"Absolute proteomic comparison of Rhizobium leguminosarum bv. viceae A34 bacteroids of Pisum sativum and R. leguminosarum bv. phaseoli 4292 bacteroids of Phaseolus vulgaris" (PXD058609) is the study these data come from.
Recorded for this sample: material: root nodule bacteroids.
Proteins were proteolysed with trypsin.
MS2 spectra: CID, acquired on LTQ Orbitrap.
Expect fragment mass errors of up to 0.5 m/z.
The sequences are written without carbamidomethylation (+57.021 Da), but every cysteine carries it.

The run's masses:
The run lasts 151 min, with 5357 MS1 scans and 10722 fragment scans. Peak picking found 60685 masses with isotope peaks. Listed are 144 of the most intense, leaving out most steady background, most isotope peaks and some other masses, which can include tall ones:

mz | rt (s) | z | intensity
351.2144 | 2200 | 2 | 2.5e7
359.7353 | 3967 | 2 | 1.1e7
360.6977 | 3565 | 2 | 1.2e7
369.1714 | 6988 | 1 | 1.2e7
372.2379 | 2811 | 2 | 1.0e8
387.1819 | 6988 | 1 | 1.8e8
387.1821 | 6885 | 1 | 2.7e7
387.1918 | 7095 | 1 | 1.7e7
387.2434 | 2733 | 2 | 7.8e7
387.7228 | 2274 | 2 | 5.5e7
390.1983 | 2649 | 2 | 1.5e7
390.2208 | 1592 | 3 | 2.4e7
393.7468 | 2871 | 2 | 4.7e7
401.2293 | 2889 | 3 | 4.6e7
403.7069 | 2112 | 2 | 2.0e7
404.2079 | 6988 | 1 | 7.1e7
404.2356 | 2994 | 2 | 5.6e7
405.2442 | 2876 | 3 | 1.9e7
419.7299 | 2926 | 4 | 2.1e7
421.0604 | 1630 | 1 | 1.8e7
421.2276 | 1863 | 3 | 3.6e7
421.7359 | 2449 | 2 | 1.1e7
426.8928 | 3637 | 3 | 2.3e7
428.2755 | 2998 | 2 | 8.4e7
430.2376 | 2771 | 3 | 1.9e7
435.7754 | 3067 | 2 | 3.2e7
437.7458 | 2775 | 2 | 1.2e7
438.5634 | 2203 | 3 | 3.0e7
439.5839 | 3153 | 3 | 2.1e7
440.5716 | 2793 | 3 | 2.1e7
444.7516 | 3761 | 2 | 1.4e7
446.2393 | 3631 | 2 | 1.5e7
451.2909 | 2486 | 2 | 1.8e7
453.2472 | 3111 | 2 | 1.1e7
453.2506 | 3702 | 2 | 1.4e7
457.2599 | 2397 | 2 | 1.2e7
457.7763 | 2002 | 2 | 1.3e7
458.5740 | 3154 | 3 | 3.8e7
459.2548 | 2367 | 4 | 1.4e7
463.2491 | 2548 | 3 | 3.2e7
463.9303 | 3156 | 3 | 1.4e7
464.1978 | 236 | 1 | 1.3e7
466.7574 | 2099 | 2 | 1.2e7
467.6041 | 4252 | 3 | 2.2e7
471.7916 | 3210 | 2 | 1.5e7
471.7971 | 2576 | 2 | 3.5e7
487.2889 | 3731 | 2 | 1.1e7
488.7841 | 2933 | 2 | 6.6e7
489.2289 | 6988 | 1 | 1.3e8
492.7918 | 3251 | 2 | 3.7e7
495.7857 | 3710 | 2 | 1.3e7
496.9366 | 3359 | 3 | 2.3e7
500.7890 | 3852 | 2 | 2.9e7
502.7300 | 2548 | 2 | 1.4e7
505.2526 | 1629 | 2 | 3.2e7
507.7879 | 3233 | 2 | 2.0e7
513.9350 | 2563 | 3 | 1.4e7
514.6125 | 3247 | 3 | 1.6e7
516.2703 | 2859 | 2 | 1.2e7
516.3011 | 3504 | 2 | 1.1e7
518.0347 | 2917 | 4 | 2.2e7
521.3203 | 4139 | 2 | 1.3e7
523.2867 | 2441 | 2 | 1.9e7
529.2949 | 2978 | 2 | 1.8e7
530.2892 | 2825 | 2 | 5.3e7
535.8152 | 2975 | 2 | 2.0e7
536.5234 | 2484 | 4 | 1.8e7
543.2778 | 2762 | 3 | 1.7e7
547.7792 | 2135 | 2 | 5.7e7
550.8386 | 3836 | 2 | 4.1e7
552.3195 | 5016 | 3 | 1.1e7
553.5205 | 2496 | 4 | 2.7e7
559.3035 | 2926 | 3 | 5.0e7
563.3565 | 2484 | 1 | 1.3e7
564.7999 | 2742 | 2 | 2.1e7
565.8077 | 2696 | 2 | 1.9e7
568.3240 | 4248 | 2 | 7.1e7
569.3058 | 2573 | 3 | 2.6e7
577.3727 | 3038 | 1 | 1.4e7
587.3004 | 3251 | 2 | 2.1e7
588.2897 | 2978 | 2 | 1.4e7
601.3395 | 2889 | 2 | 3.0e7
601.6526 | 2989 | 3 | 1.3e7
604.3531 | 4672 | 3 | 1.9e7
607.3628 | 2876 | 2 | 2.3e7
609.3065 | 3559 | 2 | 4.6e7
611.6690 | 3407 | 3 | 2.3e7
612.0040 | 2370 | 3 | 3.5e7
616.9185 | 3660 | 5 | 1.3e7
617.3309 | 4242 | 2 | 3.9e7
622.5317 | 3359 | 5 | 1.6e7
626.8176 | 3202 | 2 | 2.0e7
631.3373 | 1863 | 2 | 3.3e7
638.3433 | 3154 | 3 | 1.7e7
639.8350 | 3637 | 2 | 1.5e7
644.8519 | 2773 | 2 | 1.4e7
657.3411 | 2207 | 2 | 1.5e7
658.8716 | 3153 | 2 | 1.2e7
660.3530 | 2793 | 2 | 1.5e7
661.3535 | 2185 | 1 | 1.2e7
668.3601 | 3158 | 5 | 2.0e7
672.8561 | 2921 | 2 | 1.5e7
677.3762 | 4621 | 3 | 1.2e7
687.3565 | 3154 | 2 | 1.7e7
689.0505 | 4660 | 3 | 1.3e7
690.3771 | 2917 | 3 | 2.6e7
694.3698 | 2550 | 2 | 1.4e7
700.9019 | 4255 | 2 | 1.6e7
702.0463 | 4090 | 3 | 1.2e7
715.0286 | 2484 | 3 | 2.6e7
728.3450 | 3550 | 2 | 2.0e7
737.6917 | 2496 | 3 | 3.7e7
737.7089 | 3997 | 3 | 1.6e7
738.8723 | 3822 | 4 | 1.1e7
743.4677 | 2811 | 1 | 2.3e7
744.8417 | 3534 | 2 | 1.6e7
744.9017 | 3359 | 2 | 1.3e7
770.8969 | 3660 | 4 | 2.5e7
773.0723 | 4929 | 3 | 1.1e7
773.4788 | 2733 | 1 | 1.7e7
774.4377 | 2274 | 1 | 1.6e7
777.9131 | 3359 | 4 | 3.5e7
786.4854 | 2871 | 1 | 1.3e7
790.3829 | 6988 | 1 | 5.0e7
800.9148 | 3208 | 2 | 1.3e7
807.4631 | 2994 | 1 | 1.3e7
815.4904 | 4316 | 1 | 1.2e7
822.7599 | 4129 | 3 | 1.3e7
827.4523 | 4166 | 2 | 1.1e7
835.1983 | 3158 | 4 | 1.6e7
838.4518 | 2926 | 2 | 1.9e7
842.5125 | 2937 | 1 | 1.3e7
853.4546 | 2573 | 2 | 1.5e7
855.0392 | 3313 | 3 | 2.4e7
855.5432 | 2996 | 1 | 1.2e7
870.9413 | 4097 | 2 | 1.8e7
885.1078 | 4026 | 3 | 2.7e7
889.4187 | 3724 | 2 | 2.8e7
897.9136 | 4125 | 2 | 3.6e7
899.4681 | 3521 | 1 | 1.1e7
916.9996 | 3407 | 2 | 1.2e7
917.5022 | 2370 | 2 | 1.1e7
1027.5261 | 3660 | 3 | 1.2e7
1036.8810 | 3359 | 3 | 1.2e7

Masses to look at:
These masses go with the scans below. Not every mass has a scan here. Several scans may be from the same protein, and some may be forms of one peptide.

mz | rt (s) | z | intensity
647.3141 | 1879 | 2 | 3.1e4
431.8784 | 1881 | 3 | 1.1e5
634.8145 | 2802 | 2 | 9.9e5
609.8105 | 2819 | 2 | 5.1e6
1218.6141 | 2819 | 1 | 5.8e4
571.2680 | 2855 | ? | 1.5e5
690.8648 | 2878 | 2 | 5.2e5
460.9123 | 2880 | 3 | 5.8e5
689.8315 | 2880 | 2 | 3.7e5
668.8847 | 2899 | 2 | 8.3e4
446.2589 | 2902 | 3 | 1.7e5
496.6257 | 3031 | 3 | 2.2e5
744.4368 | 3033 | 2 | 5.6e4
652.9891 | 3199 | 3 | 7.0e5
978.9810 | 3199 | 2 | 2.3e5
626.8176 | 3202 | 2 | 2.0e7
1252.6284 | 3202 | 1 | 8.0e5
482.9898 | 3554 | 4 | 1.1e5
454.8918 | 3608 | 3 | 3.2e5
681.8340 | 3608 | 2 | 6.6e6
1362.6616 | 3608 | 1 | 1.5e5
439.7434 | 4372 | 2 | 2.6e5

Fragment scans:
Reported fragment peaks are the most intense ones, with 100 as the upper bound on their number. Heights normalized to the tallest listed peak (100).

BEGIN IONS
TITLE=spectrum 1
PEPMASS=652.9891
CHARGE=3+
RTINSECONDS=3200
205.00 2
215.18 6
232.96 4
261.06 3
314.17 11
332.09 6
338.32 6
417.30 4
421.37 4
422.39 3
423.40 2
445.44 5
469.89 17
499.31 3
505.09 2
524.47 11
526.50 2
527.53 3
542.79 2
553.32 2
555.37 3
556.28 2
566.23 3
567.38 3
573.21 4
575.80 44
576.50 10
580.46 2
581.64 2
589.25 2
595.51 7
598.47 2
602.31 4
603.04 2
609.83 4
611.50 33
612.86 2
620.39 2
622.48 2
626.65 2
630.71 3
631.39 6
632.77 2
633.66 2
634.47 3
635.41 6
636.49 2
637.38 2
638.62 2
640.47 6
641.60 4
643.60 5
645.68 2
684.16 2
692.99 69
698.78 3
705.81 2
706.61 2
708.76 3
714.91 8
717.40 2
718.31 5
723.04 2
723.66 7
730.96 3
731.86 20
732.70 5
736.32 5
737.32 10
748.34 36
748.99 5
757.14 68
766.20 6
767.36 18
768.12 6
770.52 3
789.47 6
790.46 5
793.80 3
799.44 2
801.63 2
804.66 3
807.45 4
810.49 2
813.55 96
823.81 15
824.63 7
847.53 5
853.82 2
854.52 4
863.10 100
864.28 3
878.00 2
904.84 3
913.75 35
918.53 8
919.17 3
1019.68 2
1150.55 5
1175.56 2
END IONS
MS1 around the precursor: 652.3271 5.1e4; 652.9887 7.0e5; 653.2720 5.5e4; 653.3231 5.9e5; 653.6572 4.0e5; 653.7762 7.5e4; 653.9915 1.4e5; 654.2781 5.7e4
Peak annotations: 338.32: y2, 524.47: y4, 595.51: y5, 723.66: y6, 469.89: y8(2+), 527.53: y9(2+), 611.50: y11(2+), 692.99: y12(2+), 757.14: y13(2+), 813.55: y14(2+), 863.10: y15(2+), 913.75: y16(2+), 445.44: b4, 807.45: b7, 1019.68: b9, 737.32: b14-18(2+), 575.80: y10(2+) or y15(3+)
Potential peptides:
1. MTVIQYAPDSKQAGEYR: secure, 99%

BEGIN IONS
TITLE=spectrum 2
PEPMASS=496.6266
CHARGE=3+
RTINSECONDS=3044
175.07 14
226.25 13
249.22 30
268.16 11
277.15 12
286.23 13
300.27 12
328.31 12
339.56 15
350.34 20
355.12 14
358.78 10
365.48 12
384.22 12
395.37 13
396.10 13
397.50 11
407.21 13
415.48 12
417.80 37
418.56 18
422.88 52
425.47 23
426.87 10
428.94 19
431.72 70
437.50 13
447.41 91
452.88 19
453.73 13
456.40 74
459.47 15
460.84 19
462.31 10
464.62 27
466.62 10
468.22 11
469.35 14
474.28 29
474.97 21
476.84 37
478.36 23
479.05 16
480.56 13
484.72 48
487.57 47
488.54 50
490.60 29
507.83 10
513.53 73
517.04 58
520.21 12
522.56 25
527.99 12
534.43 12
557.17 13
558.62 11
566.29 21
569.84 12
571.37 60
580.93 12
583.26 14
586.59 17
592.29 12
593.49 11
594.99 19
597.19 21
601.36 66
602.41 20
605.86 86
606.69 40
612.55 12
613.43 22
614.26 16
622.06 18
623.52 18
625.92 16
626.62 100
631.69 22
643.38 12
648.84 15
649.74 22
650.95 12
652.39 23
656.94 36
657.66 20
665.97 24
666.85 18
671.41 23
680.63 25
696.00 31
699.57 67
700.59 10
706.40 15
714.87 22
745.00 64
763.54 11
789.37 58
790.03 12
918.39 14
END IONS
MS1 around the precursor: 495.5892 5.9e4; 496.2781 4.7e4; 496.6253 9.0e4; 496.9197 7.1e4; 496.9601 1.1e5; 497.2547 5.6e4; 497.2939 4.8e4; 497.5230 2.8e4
Peak annotations: 513.53: y5, 626.62: y6, 789.37: y7, 395.37: y7(2+), 459.47: y8(2+), 571.37: b5, 699.57: b6, 350.34: b6(2+), 431.72: b7(2+), 488.54: b8(2+), 456.40: y4 or b4, 517.04: y9(2+) or b9(2+), 622.06: b11(2+) or y11-18(2+), 700.59: b6 isotope
Potential peptides:
1. RAVEDKYIGPLVK: secure, 99%

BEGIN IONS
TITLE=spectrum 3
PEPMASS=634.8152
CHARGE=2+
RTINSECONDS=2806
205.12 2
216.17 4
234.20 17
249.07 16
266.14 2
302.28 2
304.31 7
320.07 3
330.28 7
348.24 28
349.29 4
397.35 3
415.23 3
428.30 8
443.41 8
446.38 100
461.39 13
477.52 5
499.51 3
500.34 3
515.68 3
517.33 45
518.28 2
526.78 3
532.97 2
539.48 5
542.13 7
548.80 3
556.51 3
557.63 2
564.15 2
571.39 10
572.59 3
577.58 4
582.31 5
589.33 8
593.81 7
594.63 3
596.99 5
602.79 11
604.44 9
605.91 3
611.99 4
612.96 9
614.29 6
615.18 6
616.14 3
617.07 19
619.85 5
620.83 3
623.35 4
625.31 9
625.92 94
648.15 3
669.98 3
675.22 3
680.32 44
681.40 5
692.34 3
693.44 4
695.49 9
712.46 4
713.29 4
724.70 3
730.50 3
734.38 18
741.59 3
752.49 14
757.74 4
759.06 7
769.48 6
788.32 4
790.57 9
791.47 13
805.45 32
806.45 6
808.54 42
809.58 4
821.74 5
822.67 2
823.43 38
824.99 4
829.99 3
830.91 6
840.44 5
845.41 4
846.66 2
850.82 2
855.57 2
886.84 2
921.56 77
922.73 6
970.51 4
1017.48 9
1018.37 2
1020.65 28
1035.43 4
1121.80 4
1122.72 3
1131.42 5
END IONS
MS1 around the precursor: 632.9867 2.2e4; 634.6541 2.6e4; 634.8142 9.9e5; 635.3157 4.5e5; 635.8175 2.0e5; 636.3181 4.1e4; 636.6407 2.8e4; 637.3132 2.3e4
Peak annotations: 234.20: y2, 349.29: y3, 446.38: y4, 517.33: y5, 680.32: y6, 808.54: y7, 921.56: y8, 1020.65: y9, 249.07: b2, 348.24: b3, 461.39: b4, 589.33: b5, 752.49: b6, 823.43: b7, 216.17: y2-18, 428.30: y4-18, 791.47: y7-17, 330.28: b3-18, 571.39: b5-18, 734.38: b6-18, 805.45: b7-18, 1017.48: b9-18, 625.92: prec-18(2+), 518.28: y5 isotope, 572.59: b5-18 isotope, 681.40: y6 isotope, 809.58: y7 isotope, 922.73: y8 isotope, 1018.37: b9-18 isotope
Potential peptides:
1. M(ox)TVIQYAPDSK: secure, 99%

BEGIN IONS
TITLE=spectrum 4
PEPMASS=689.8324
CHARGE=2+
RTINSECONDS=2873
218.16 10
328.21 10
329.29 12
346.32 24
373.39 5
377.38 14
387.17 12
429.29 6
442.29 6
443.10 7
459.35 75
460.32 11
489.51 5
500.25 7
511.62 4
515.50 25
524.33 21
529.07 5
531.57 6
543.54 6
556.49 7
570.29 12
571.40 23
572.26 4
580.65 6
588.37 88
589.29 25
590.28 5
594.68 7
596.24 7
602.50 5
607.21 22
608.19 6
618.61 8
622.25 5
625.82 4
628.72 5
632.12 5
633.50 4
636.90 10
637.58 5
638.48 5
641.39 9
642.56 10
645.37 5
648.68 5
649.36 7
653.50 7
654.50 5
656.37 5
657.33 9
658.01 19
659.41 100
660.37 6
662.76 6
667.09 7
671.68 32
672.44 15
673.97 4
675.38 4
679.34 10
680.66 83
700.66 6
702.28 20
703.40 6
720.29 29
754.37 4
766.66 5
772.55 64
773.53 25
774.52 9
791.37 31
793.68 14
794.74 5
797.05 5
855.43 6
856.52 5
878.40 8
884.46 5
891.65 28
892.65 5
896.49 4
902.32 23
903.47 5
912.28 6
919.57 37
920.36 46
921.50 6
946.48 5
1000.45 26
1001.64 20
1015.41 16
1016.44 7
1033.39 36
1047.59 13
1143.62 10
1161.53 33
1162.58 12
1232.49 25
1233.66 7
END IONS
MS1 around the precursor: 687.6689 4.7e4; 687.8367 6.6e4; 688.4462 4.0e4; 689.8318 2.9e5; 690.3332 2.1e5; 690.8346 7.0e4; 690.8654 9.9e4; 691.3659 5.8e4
Peak annotations: 218.16: y2, 346.32: y3, 459.35: y4, 588.37: y5, 659.41: y6, 772.55: y7, 919.57: y8, 1047.59: y9, 524.33: y9(2+), 607.21: b5, 720.29: b6, 791.37: b7, 920.36: b8, 1033.39: b9, 1161.53: b10, 1232.49: b11, 328.21: y3-18, 329.29: y3-17, 570.29: y5-18, 571.40: y5-17, 641.39: y6-18, 515.50: y9-18(2+), 443.10: b4-17, 702.28: b6-18, 902.32: b8-18, 1015.41: b9-18, 1143.62: b10-18, 680.66: prec-18(2+), 460.32: y4 isotope, 572.26: y5-17 isotope, 608.19: b5 isotope, 660.37: y6 isotope, 773.53: y7 isotope, 921.50: b8 isotope, 1162.58: b10 isotope, 1233.66: b11 isotope
Potential peptides:
1. SDEQM(ox)LAELQAK: secure, 99%

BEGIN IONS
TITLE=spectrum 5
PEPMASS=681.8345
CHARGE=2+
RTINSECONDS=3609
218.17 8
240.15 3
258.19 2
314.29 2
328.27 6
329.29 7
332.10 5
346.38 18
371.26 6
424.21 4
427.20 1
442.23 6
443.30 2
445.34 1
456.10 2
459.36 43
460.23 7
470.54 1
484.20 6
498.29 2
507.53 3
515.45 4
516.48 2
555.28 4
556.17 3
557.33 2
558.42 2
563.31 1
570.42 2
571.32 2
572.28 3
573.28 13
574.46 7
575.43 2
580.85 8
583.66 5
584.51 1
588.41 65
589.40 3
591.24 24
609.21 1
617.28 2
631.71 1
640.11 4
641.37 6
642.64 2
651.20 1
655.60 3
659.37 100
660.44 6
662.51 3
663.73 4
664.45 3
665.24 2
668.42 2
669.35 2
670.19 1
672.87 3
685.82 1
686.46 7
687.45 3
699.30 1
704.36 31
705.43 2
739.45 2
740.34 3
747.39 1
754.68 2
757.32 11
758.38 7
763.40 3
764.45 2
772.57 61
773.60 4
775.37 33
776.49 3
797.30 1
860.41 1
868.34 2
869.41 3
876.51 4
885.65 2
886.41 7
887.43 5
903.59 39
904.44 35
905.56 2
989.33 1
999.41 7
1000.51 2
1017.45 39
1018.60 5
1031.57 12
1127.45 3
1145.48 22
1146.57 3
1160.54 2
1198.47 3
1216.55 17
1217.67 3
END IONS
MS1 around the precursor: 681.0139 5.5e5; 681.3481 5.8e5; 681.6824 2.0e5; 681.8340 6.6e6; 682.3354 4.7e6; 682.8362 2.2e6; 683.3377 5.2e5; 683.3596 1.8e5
Compared with scan 4, this peptide measures about 16.00 Da lighter. Shared peaks include that scan's y2, y3, y4, y5, y6 and y7. Shifted by that mass: that scan's b5 to 591.24, b6 to 704.36, b7 to 775.37, b9 to 1017.45, b10 to 1145.48.
Peak annotations: 218.17: y2, 346.38: y3, 459.36: y4, 588.41: y5, 659.37: y6, 772.57: y7, 903.59: y8, 1031.57: y9, 580.85: y10(2+), 332.10: b3, 460.23: b4, 591.24: b5, 704.36: b6, 775.37: b7, 1017.45: b9, 1145.48: b10, 1216.55: b11, 328.27: y3-18, 329.29: y3-17, 570.42: y5-18, 641.37: y6-18, 442.23: b4-18, 573.28: b5-18, 757.32: b7-18, 886.41: b8-18, 999.41: b9-18, 672.87: prec-18(2+), 443.30: b4-18 isotope, 589.40: y5 isotope, 660.44: y6 isotope, 705.43: b6 isotope, 773.60: y7 isotope, 776.49: b7 isotope, 1018.60: b9 isotope, 1146.57: b10 isotope, 1217.67: b11 isotope
Potential peptides:
1. SDEQMLAELQAK: secure, 99%

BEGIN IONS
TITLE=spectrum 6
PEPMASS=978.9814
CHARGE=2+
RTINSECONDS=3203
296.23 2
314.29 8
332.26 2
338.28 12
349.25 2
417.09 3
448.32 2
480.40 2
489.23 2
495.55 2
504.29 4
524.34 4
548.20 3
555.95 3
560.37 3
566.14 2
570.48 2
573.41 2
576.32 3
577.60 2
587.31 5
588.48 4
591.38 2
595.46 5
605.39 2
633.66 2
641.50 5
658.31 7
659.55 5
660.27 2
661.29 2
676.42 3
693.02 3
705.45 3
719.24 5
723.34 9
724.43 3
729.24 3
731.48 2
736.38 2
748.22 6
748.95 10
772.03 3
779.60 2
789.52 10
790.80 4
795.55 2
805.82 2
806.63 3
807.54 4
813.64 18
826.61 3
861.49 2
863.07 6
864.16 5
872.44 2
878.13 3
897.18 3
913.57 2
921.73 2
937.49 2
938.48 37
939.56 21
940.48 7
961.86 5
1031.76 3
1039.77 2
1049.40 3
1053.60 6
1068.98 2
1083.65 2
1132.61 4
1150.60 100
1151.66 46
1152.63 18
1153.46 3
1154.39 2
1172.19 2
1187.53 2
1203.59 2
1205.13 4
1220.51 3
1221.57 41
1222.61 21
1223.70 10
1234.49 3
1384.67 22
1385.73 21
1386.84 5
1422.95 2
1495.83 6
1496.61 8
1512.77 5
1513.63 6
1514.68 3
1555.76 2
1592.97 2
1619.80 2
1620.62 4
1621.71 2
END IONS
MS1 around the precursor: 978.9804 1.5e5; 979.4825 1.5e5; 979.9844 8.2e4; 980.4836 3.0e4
The same neutral mass as scan 1, in a different charge state and at about the same time. Recurring here: that scan's b7, y2, y4, y6, y14(2+), y15(2+) and y16(2+).
Peak annotations: 338.28: y2, 524.34: y4, 723.34: y6, 938.48: y8, 1053.60: y9, 1150.60: y10, 1221.57: y11, 1384.67: y12, 1512.77: y13, 813.64: y14(2+), 863.07: y15(2+), 913.57: y16(2+), 332.26: b3, 573.41: b5, 736.38: b6, 807.54: b7, 1619.80: b15, 705.45: y6-18, 1132.61: y10-18, 1203.59: y11-18, 314.29: b3-18, 789.52: b7-18, 724.43: y6 isotope, 939.56: y8 isotope, 1151.66: y10 isotope, 1222.61: y11 isotope, 1385.73: y12 isotope
Potential peptides:
1. MTVIQYAPDSKQAGEYR: secure, 99%

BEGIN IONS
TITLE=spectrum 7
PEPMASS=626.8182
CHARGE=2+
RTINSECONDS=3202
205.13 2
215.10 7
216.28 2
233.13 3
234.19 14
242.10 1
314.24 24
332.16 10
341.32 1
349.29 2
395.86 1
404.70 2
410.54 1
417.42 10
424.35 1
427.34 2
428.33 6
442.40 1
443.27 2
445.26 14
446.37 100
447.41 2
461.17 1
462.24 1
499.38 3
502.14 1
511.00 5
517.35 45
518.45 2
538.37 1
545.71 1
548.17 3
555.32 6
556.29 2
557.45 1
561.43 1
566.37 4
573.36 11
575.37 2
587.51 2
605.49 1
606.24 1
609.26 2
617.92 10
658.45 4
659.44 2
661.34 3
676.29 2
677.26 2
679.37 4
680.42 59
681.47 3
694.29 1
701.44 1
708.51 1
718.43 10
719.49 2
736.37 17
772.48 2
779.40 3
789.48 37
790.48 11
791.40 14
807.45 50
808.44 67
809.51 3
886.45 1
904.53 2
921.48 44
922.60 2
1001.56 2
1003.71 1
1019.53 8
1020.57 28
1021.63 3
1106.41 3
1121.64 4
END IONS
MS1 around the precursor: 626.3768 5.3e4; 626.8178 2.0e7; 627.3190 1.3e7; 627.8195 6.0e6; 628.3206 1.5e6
Against scan 3, this peptide measures about 15.99 Da lighter. The peaks in common include scan 3's y2, y3, y4, y5, y6, y7, y8 and y9. Shifted by that mass: scan 3's b2 to 233.13, b3 to 332.16, b4 to 445.26, b5 to 573.36, b6 to 736.37.
Peak annotations: 234.19: y2, 349.29: y3, 446.37: y4, 517.35: y5, 680.42: y6, 808.44: y7, 921.48: y8, 1020.57: y9, 511.00: y9(2+), 1121.64: y10, 233.13: b2, 332.16: b3, 445.26: b4, 573.36: b5, 736.37: b6, 807.45: b7, 1019.53: b9, 499.38: y5-18, 791.40: y7-17, 215.10: b2-18, 314.24: b3-18, 555.32: b5-18, 718.43: b6-18, 789.48: b7-18, 417.42: a4, 779.40: a7, 617.92: prec-18(2+), 447.41: y4 isotope, 518.45: y5 isotope, 681.47: y6 isotope, 719.49: b6-18 isotope, 790.48: b7-18 isotope, 809.51: y7 isotope, 922.60: y8 isotope, 1021.63: y9 isotope
Potential peptides:
1. MTVIQYAPDSK: secure, 99%

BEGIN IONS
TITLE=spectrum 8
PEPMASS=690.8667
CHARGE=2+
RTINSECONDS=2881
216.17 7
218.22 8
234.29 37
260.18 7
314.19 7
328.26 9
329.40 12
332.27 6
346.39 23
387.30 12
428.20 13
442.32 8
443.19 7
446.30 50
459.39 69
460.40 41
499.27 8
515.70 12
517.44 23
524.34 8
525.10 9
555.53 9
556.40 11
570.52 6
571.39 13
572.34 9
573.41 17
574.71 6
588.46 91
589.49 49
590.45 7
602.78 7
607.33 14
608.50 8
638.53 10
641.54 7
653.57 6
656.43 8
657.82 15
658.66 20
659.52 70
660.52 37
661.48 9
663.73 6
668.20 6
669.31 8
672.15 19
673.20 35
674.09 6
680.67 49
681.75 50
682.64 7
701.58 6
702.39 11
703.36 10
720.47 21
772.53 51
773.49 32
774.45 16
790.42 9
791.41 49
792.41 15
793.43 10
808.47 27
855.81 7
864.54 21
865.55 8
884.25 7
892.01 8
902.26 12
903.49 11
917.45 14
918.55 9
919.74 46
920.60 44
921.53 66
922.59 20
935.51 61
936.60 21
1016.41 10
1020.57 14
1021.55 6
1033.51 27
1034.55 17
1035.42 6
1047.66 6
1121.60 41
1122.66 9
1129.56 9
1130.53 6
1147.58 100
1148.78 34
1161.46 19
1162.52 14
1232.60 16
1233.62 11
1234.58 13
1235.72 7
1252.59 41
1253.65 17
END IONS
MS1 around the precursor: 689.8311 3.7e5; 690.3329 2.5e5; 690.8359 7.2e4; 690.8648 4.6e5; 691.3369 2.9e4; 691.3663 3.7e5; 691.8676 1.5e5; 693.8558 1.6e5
Against scan 7, the neutral mass is about 128.10 Da heavier. The peaks in common include scan 7's y2, y4, y5, y6, y7, y8, y9 and y10. Shifted by that mass: that scan's b4 to 573.41 (b5 here), b5 to 701.58 (b6 here), b6 to 864.54 (b7 here), b7 to 935.51 (b8 here), b9 to 1147.58 (b10 here).
Peak annotations: 234.29: y2, 446.30: y4, 517.44: y5, 680.67: y6, 808.47: y7, 921.53: y8, 1020.57: y9, 1121.60: y10, 1252.59: y11, 260.18: b2, 573.41: b5, 701.58: b6, 864.54: b7, 935.51: b8, 1147.58: b10, 1234.58: b11, 216.17: y2-18, 428.20: y4-18, 499.27: y5-18, 790.42: y7-18, 442.32: b4-18, 555.53: b5-18, 556.40: b5-17, 917.45: b8-18, 1129.56: b10-18, 681.75: prec-18(2+), 865.55: b7 isotope, 922.59: y8 isotope, 936.60: b8 isotope, 1021.55: y9 isotope, 1122.66: y10 isotope, 1148.78: b10 isotope, 1253.65: y11 isotope
Potential peptides:
1. KMTVIQYAPDSK: secure, 99%

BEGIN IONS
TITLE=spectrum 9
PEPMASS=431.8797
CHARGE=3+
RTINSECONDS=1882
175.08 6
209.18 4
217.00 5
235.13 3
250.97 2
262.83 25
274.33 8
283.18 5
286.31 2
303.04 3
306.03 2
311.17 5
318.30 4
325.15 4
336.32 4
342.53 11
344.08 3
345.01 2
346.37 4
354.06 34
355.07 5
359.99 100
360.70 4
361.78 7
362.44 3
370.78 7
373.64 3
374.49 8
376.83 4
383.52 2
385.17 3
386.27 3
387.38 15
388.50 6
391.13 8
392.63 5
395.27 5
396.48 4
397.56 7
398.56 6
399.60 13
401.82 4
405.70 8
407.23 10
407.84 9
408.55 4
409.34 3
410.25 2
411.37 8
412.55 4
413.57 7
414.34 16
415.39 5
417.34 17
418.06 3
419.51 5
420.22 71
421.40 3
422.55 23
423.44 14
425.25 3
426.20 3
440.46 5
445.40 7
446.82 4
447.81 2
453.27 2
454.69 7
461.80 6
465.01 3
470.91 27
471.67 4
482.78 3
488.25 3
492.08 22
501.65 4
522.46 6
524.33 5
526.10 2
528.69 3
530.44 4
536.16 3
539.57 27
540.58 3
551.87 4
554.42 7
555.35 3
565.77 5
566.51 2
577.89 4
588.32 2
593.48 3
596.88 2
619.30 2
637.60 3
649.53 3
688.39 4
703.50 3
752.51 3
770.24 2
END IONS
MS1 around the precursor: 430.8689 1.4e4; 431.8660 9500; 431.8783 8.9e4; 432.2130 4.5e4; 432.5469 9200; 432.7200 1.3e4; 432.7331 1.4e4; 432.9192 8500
Peak annotations: 274.33: y2, 387.38: y3, 524.33: y4, 262.83: y4(2+), 470.91: y8(2+), 539.57: y9(2+), 359.99: y9(3+), 354.06: b3, 425.25: b4, 407.23: b4-18, 355.07: b3 isotope, 388.50: y3 isotope
Potential peptides:
1. TDHAETDHLVR: secure, 99%

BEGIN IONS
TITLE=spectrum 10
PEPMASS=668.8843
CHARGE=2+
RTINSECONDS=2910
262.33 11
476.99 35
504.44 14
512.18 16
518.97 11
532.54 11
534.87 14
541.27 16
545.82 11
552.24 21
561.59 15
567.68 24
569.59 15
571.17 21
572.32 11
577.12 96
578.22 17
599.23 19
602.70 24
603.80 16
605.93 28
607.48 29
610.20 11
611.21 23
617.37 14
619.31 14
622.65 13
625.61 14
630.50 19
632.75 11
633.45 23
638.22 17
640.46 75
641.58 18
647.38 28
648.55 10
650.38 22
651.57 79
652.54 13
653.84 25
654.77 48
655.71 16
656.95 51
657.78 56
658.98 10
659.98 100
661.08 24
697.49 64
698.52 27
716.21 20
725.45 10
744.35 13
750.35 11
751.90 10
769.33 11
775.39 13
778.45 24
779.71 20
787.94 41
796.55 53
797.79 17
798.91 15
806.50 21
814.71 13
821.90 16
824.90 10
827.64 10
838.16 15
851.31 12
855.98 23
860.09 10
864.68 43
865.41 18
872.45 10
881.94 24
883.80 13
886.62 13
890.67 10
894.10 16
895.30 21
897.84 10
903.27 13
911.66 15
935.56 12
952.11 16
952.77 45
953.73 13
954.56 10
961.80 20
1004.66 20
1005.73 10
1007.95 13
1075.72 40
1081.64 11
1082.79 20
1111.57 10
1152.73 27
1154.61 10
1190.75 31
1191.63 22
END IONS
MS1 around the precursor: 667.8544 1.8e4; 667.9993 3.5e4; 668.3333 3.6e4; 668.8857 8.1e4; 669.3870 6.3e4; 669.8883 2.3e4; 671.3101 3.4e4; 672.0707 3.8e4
Peak annotations: 262.33: y2, 640.46: y6, 796.55: y7, 952.77: y9, 476.99: y9(2+), 1081.64: y10, 1152.73: y11, 577.12: y11(2+), 633.45: y12(2+), 697.49: b7, 1004.66: b10, 1075.72: b11, 1190.75: b12, 659.98: prec-18(2+), 641.58: y6 isotope, 698.52: b7 isotope, 953.73: y9 isotope, 1005.73: b10 isotope, 1191.63: b12 isotope
Potential peptides:
1. AIAEGVRPPLADK: secure, 99%

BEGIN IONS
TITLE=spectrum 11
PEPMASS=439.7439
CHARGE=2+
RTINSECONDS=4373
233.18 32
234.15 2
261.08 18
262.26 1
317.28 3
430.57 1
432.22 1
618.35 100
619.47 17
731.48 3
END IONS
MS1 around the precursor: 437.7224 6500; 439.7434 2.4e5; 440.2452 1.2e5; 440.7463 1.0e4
Peak annotations: 317.28: y3, 618.35: y5, 731.48: y6, 261.08: b2, 233.18: a2, 619.47: y5 isotope
Potential peptides:
1. FIWDGLK: secure, 99%

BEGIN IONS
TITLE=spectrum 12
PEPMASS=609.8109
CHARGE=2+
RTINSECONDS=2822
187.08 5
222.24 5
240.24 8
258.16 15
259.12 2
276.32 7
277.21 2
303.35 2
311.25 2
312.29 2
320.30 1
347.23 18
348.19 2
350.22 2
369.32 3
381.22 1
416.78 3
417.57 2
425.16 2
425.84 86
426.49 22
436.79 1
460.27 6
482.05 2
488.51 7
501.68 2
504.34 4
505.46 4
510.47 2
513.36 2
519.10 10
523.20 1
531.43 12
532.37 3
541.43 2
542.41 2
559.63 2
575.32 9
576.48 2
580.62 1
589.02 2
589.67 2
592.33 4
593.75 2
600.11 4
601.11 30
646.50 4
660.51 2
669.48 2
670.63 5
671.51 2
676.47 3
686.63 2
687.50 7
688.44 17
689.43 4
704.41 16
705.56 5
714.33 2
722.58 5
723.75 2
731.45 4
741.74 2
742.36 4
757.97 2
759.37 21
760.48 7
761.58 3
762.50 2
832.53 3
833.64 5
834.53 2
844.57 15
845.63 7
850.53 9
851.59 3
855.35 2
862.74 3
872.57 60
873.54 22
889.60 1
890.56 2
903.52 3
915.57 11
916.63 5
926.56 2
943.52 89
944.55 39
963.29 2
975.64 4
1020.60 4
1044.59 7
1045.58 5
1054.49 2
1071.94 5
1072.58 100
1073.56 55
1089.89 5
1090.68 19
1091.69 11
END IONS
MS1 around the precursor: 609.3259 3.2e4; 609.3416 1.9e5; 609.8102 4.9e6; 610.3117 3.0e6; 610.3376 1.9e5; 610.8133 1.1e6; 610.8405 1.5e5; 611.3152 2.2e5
Peak annotations: 276.32: y2, 347.23: y3, 460.27: y4, 531.43: y5, 687.50: y6, 850.53: y7, 425.84: y7(2+), 519.10: y9(2+), 240.24: b3, 369.32: b4, 688.44: b6, 759.37: b7, 872.57: b8, 943.52: b9, 1072.58: b10, 258.16: y2-18, 513.36: y5-18, 832.53: y7-18, 1090.68: y10-17, 222.24: b3-18, 742.36: b7-17, 926.56: b9-17, 1054.49: b10-18, 504.34: a5, 731.45: a7, 844.57: a8, 915.57: a9, 1044.59: a10, 601.11: prec-18(2+), 689.43: b6 isotope, 760.48: b7 isotope, 851.59: y7 isotope, 873.54: b8 isotope, 944.55: b9 isotope, 1073.56: b10 isotope, 1091.69: y10-17 isotope
Potential peptides:
1. (pyro)-QAGEYRALAEK: secure, 99%

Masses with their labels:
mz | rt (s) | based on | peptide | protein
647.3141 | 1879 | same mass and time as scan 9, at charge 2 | TDHAETDHLVR | tpiA
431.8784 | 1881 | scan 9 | TDHAETDHLVR | tpiA
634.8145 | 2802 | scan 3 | M(ox)TVIQYAPDSK | Nitrogenase iron protein (A0A7X0A261)
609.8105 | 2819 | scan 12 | (pyro)-QAGEYRALAEK | Nitrogenase iron protein (A0A7X0A261)
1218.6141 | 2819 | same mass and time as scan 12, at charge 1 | (pyro)-QAGEYRALAEK | Nitrogenase iron protein (A0A7X0A261)
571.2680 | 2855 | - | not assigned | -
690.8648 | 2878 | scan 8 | KMTVIQYAPDSK | Nitrogenase iron protein (A0A7X0A261)
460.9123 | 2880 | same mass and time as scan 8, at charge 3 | KMTVIQYAPDSK | Nitrogenase iron protein (A0A7X0A261)
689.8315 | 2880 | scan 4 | SDEQM(ox)LAELQAK | Nitrogenase iron protein (A0A7X0A261)
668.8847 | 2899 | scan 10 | AIAEGVRPPLADK | tpiA
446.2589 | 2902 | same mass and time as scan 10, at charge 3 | AIAEGVRPPLADK | tpiA
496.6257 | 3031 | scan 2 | RAVEDKYIGPLVK | NADH-quinone oxidoreductase (A0A154ICN9)
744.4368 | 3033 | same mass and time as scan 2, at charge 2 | RAVEDKYIGPLVK | NADH-quinone oxidoreductase (A0A154ICN9)
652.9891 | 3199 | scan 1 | MTVIQYAPDSKQAGEYR | Nitrogenase iron protein (A0A7X0A261)
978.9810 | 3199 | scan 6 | MTVIQYAPDSKQAGEYR | Nitrogenase iron protein (A0A7X0A261)
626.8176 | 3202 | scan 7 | MTVIQYAPDSK | Nitrogenase iron protein (A0A7X0A261)
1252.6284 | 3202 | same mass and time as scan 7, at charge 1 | MTVIQYAPDSK | Nitrogenase iron protein (A0A7X0A261)
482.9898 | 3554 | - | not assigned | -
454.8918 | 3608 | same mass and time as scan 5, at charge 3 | SDEQMLAELQAK | Nitrogenase iron protein (A0A7X0A261)
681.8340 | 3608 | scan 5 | SDEQMLAELQAK | Nitrogenase iron protein (A0A7X0A261)
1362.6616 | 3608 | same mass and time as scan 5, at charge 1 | SDEQMLAELQAK | Nitrogenase iron protein (A0A7X0A261)
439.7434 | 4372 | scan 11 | FIWDGLK | NADH-quinone oxidoreductase (A0A154ICN9)

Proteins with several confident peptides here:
- Scans 1, 3, 4, 5, 6, 7, 8 and 12: 5 peptides of Nitrogenase iron protein (GGE66_006889, A0A7X0A261). These scans cover residues 157-179 and 210-221 of its 229 residues.
- Scans 2 and 11: 2 peptides of NADH-quinone oxidoreductase (A4A59_27680, A0A154ICN9). These scans cover residues 137-149 and 271-277 of its 693 residues.
- Scans 9 and 10: 2 peptides of Triosephosphate isomerase (tpiA, A0A8I2KF13). These scans cover residues 27-39 and 104-114 of its 256 residues.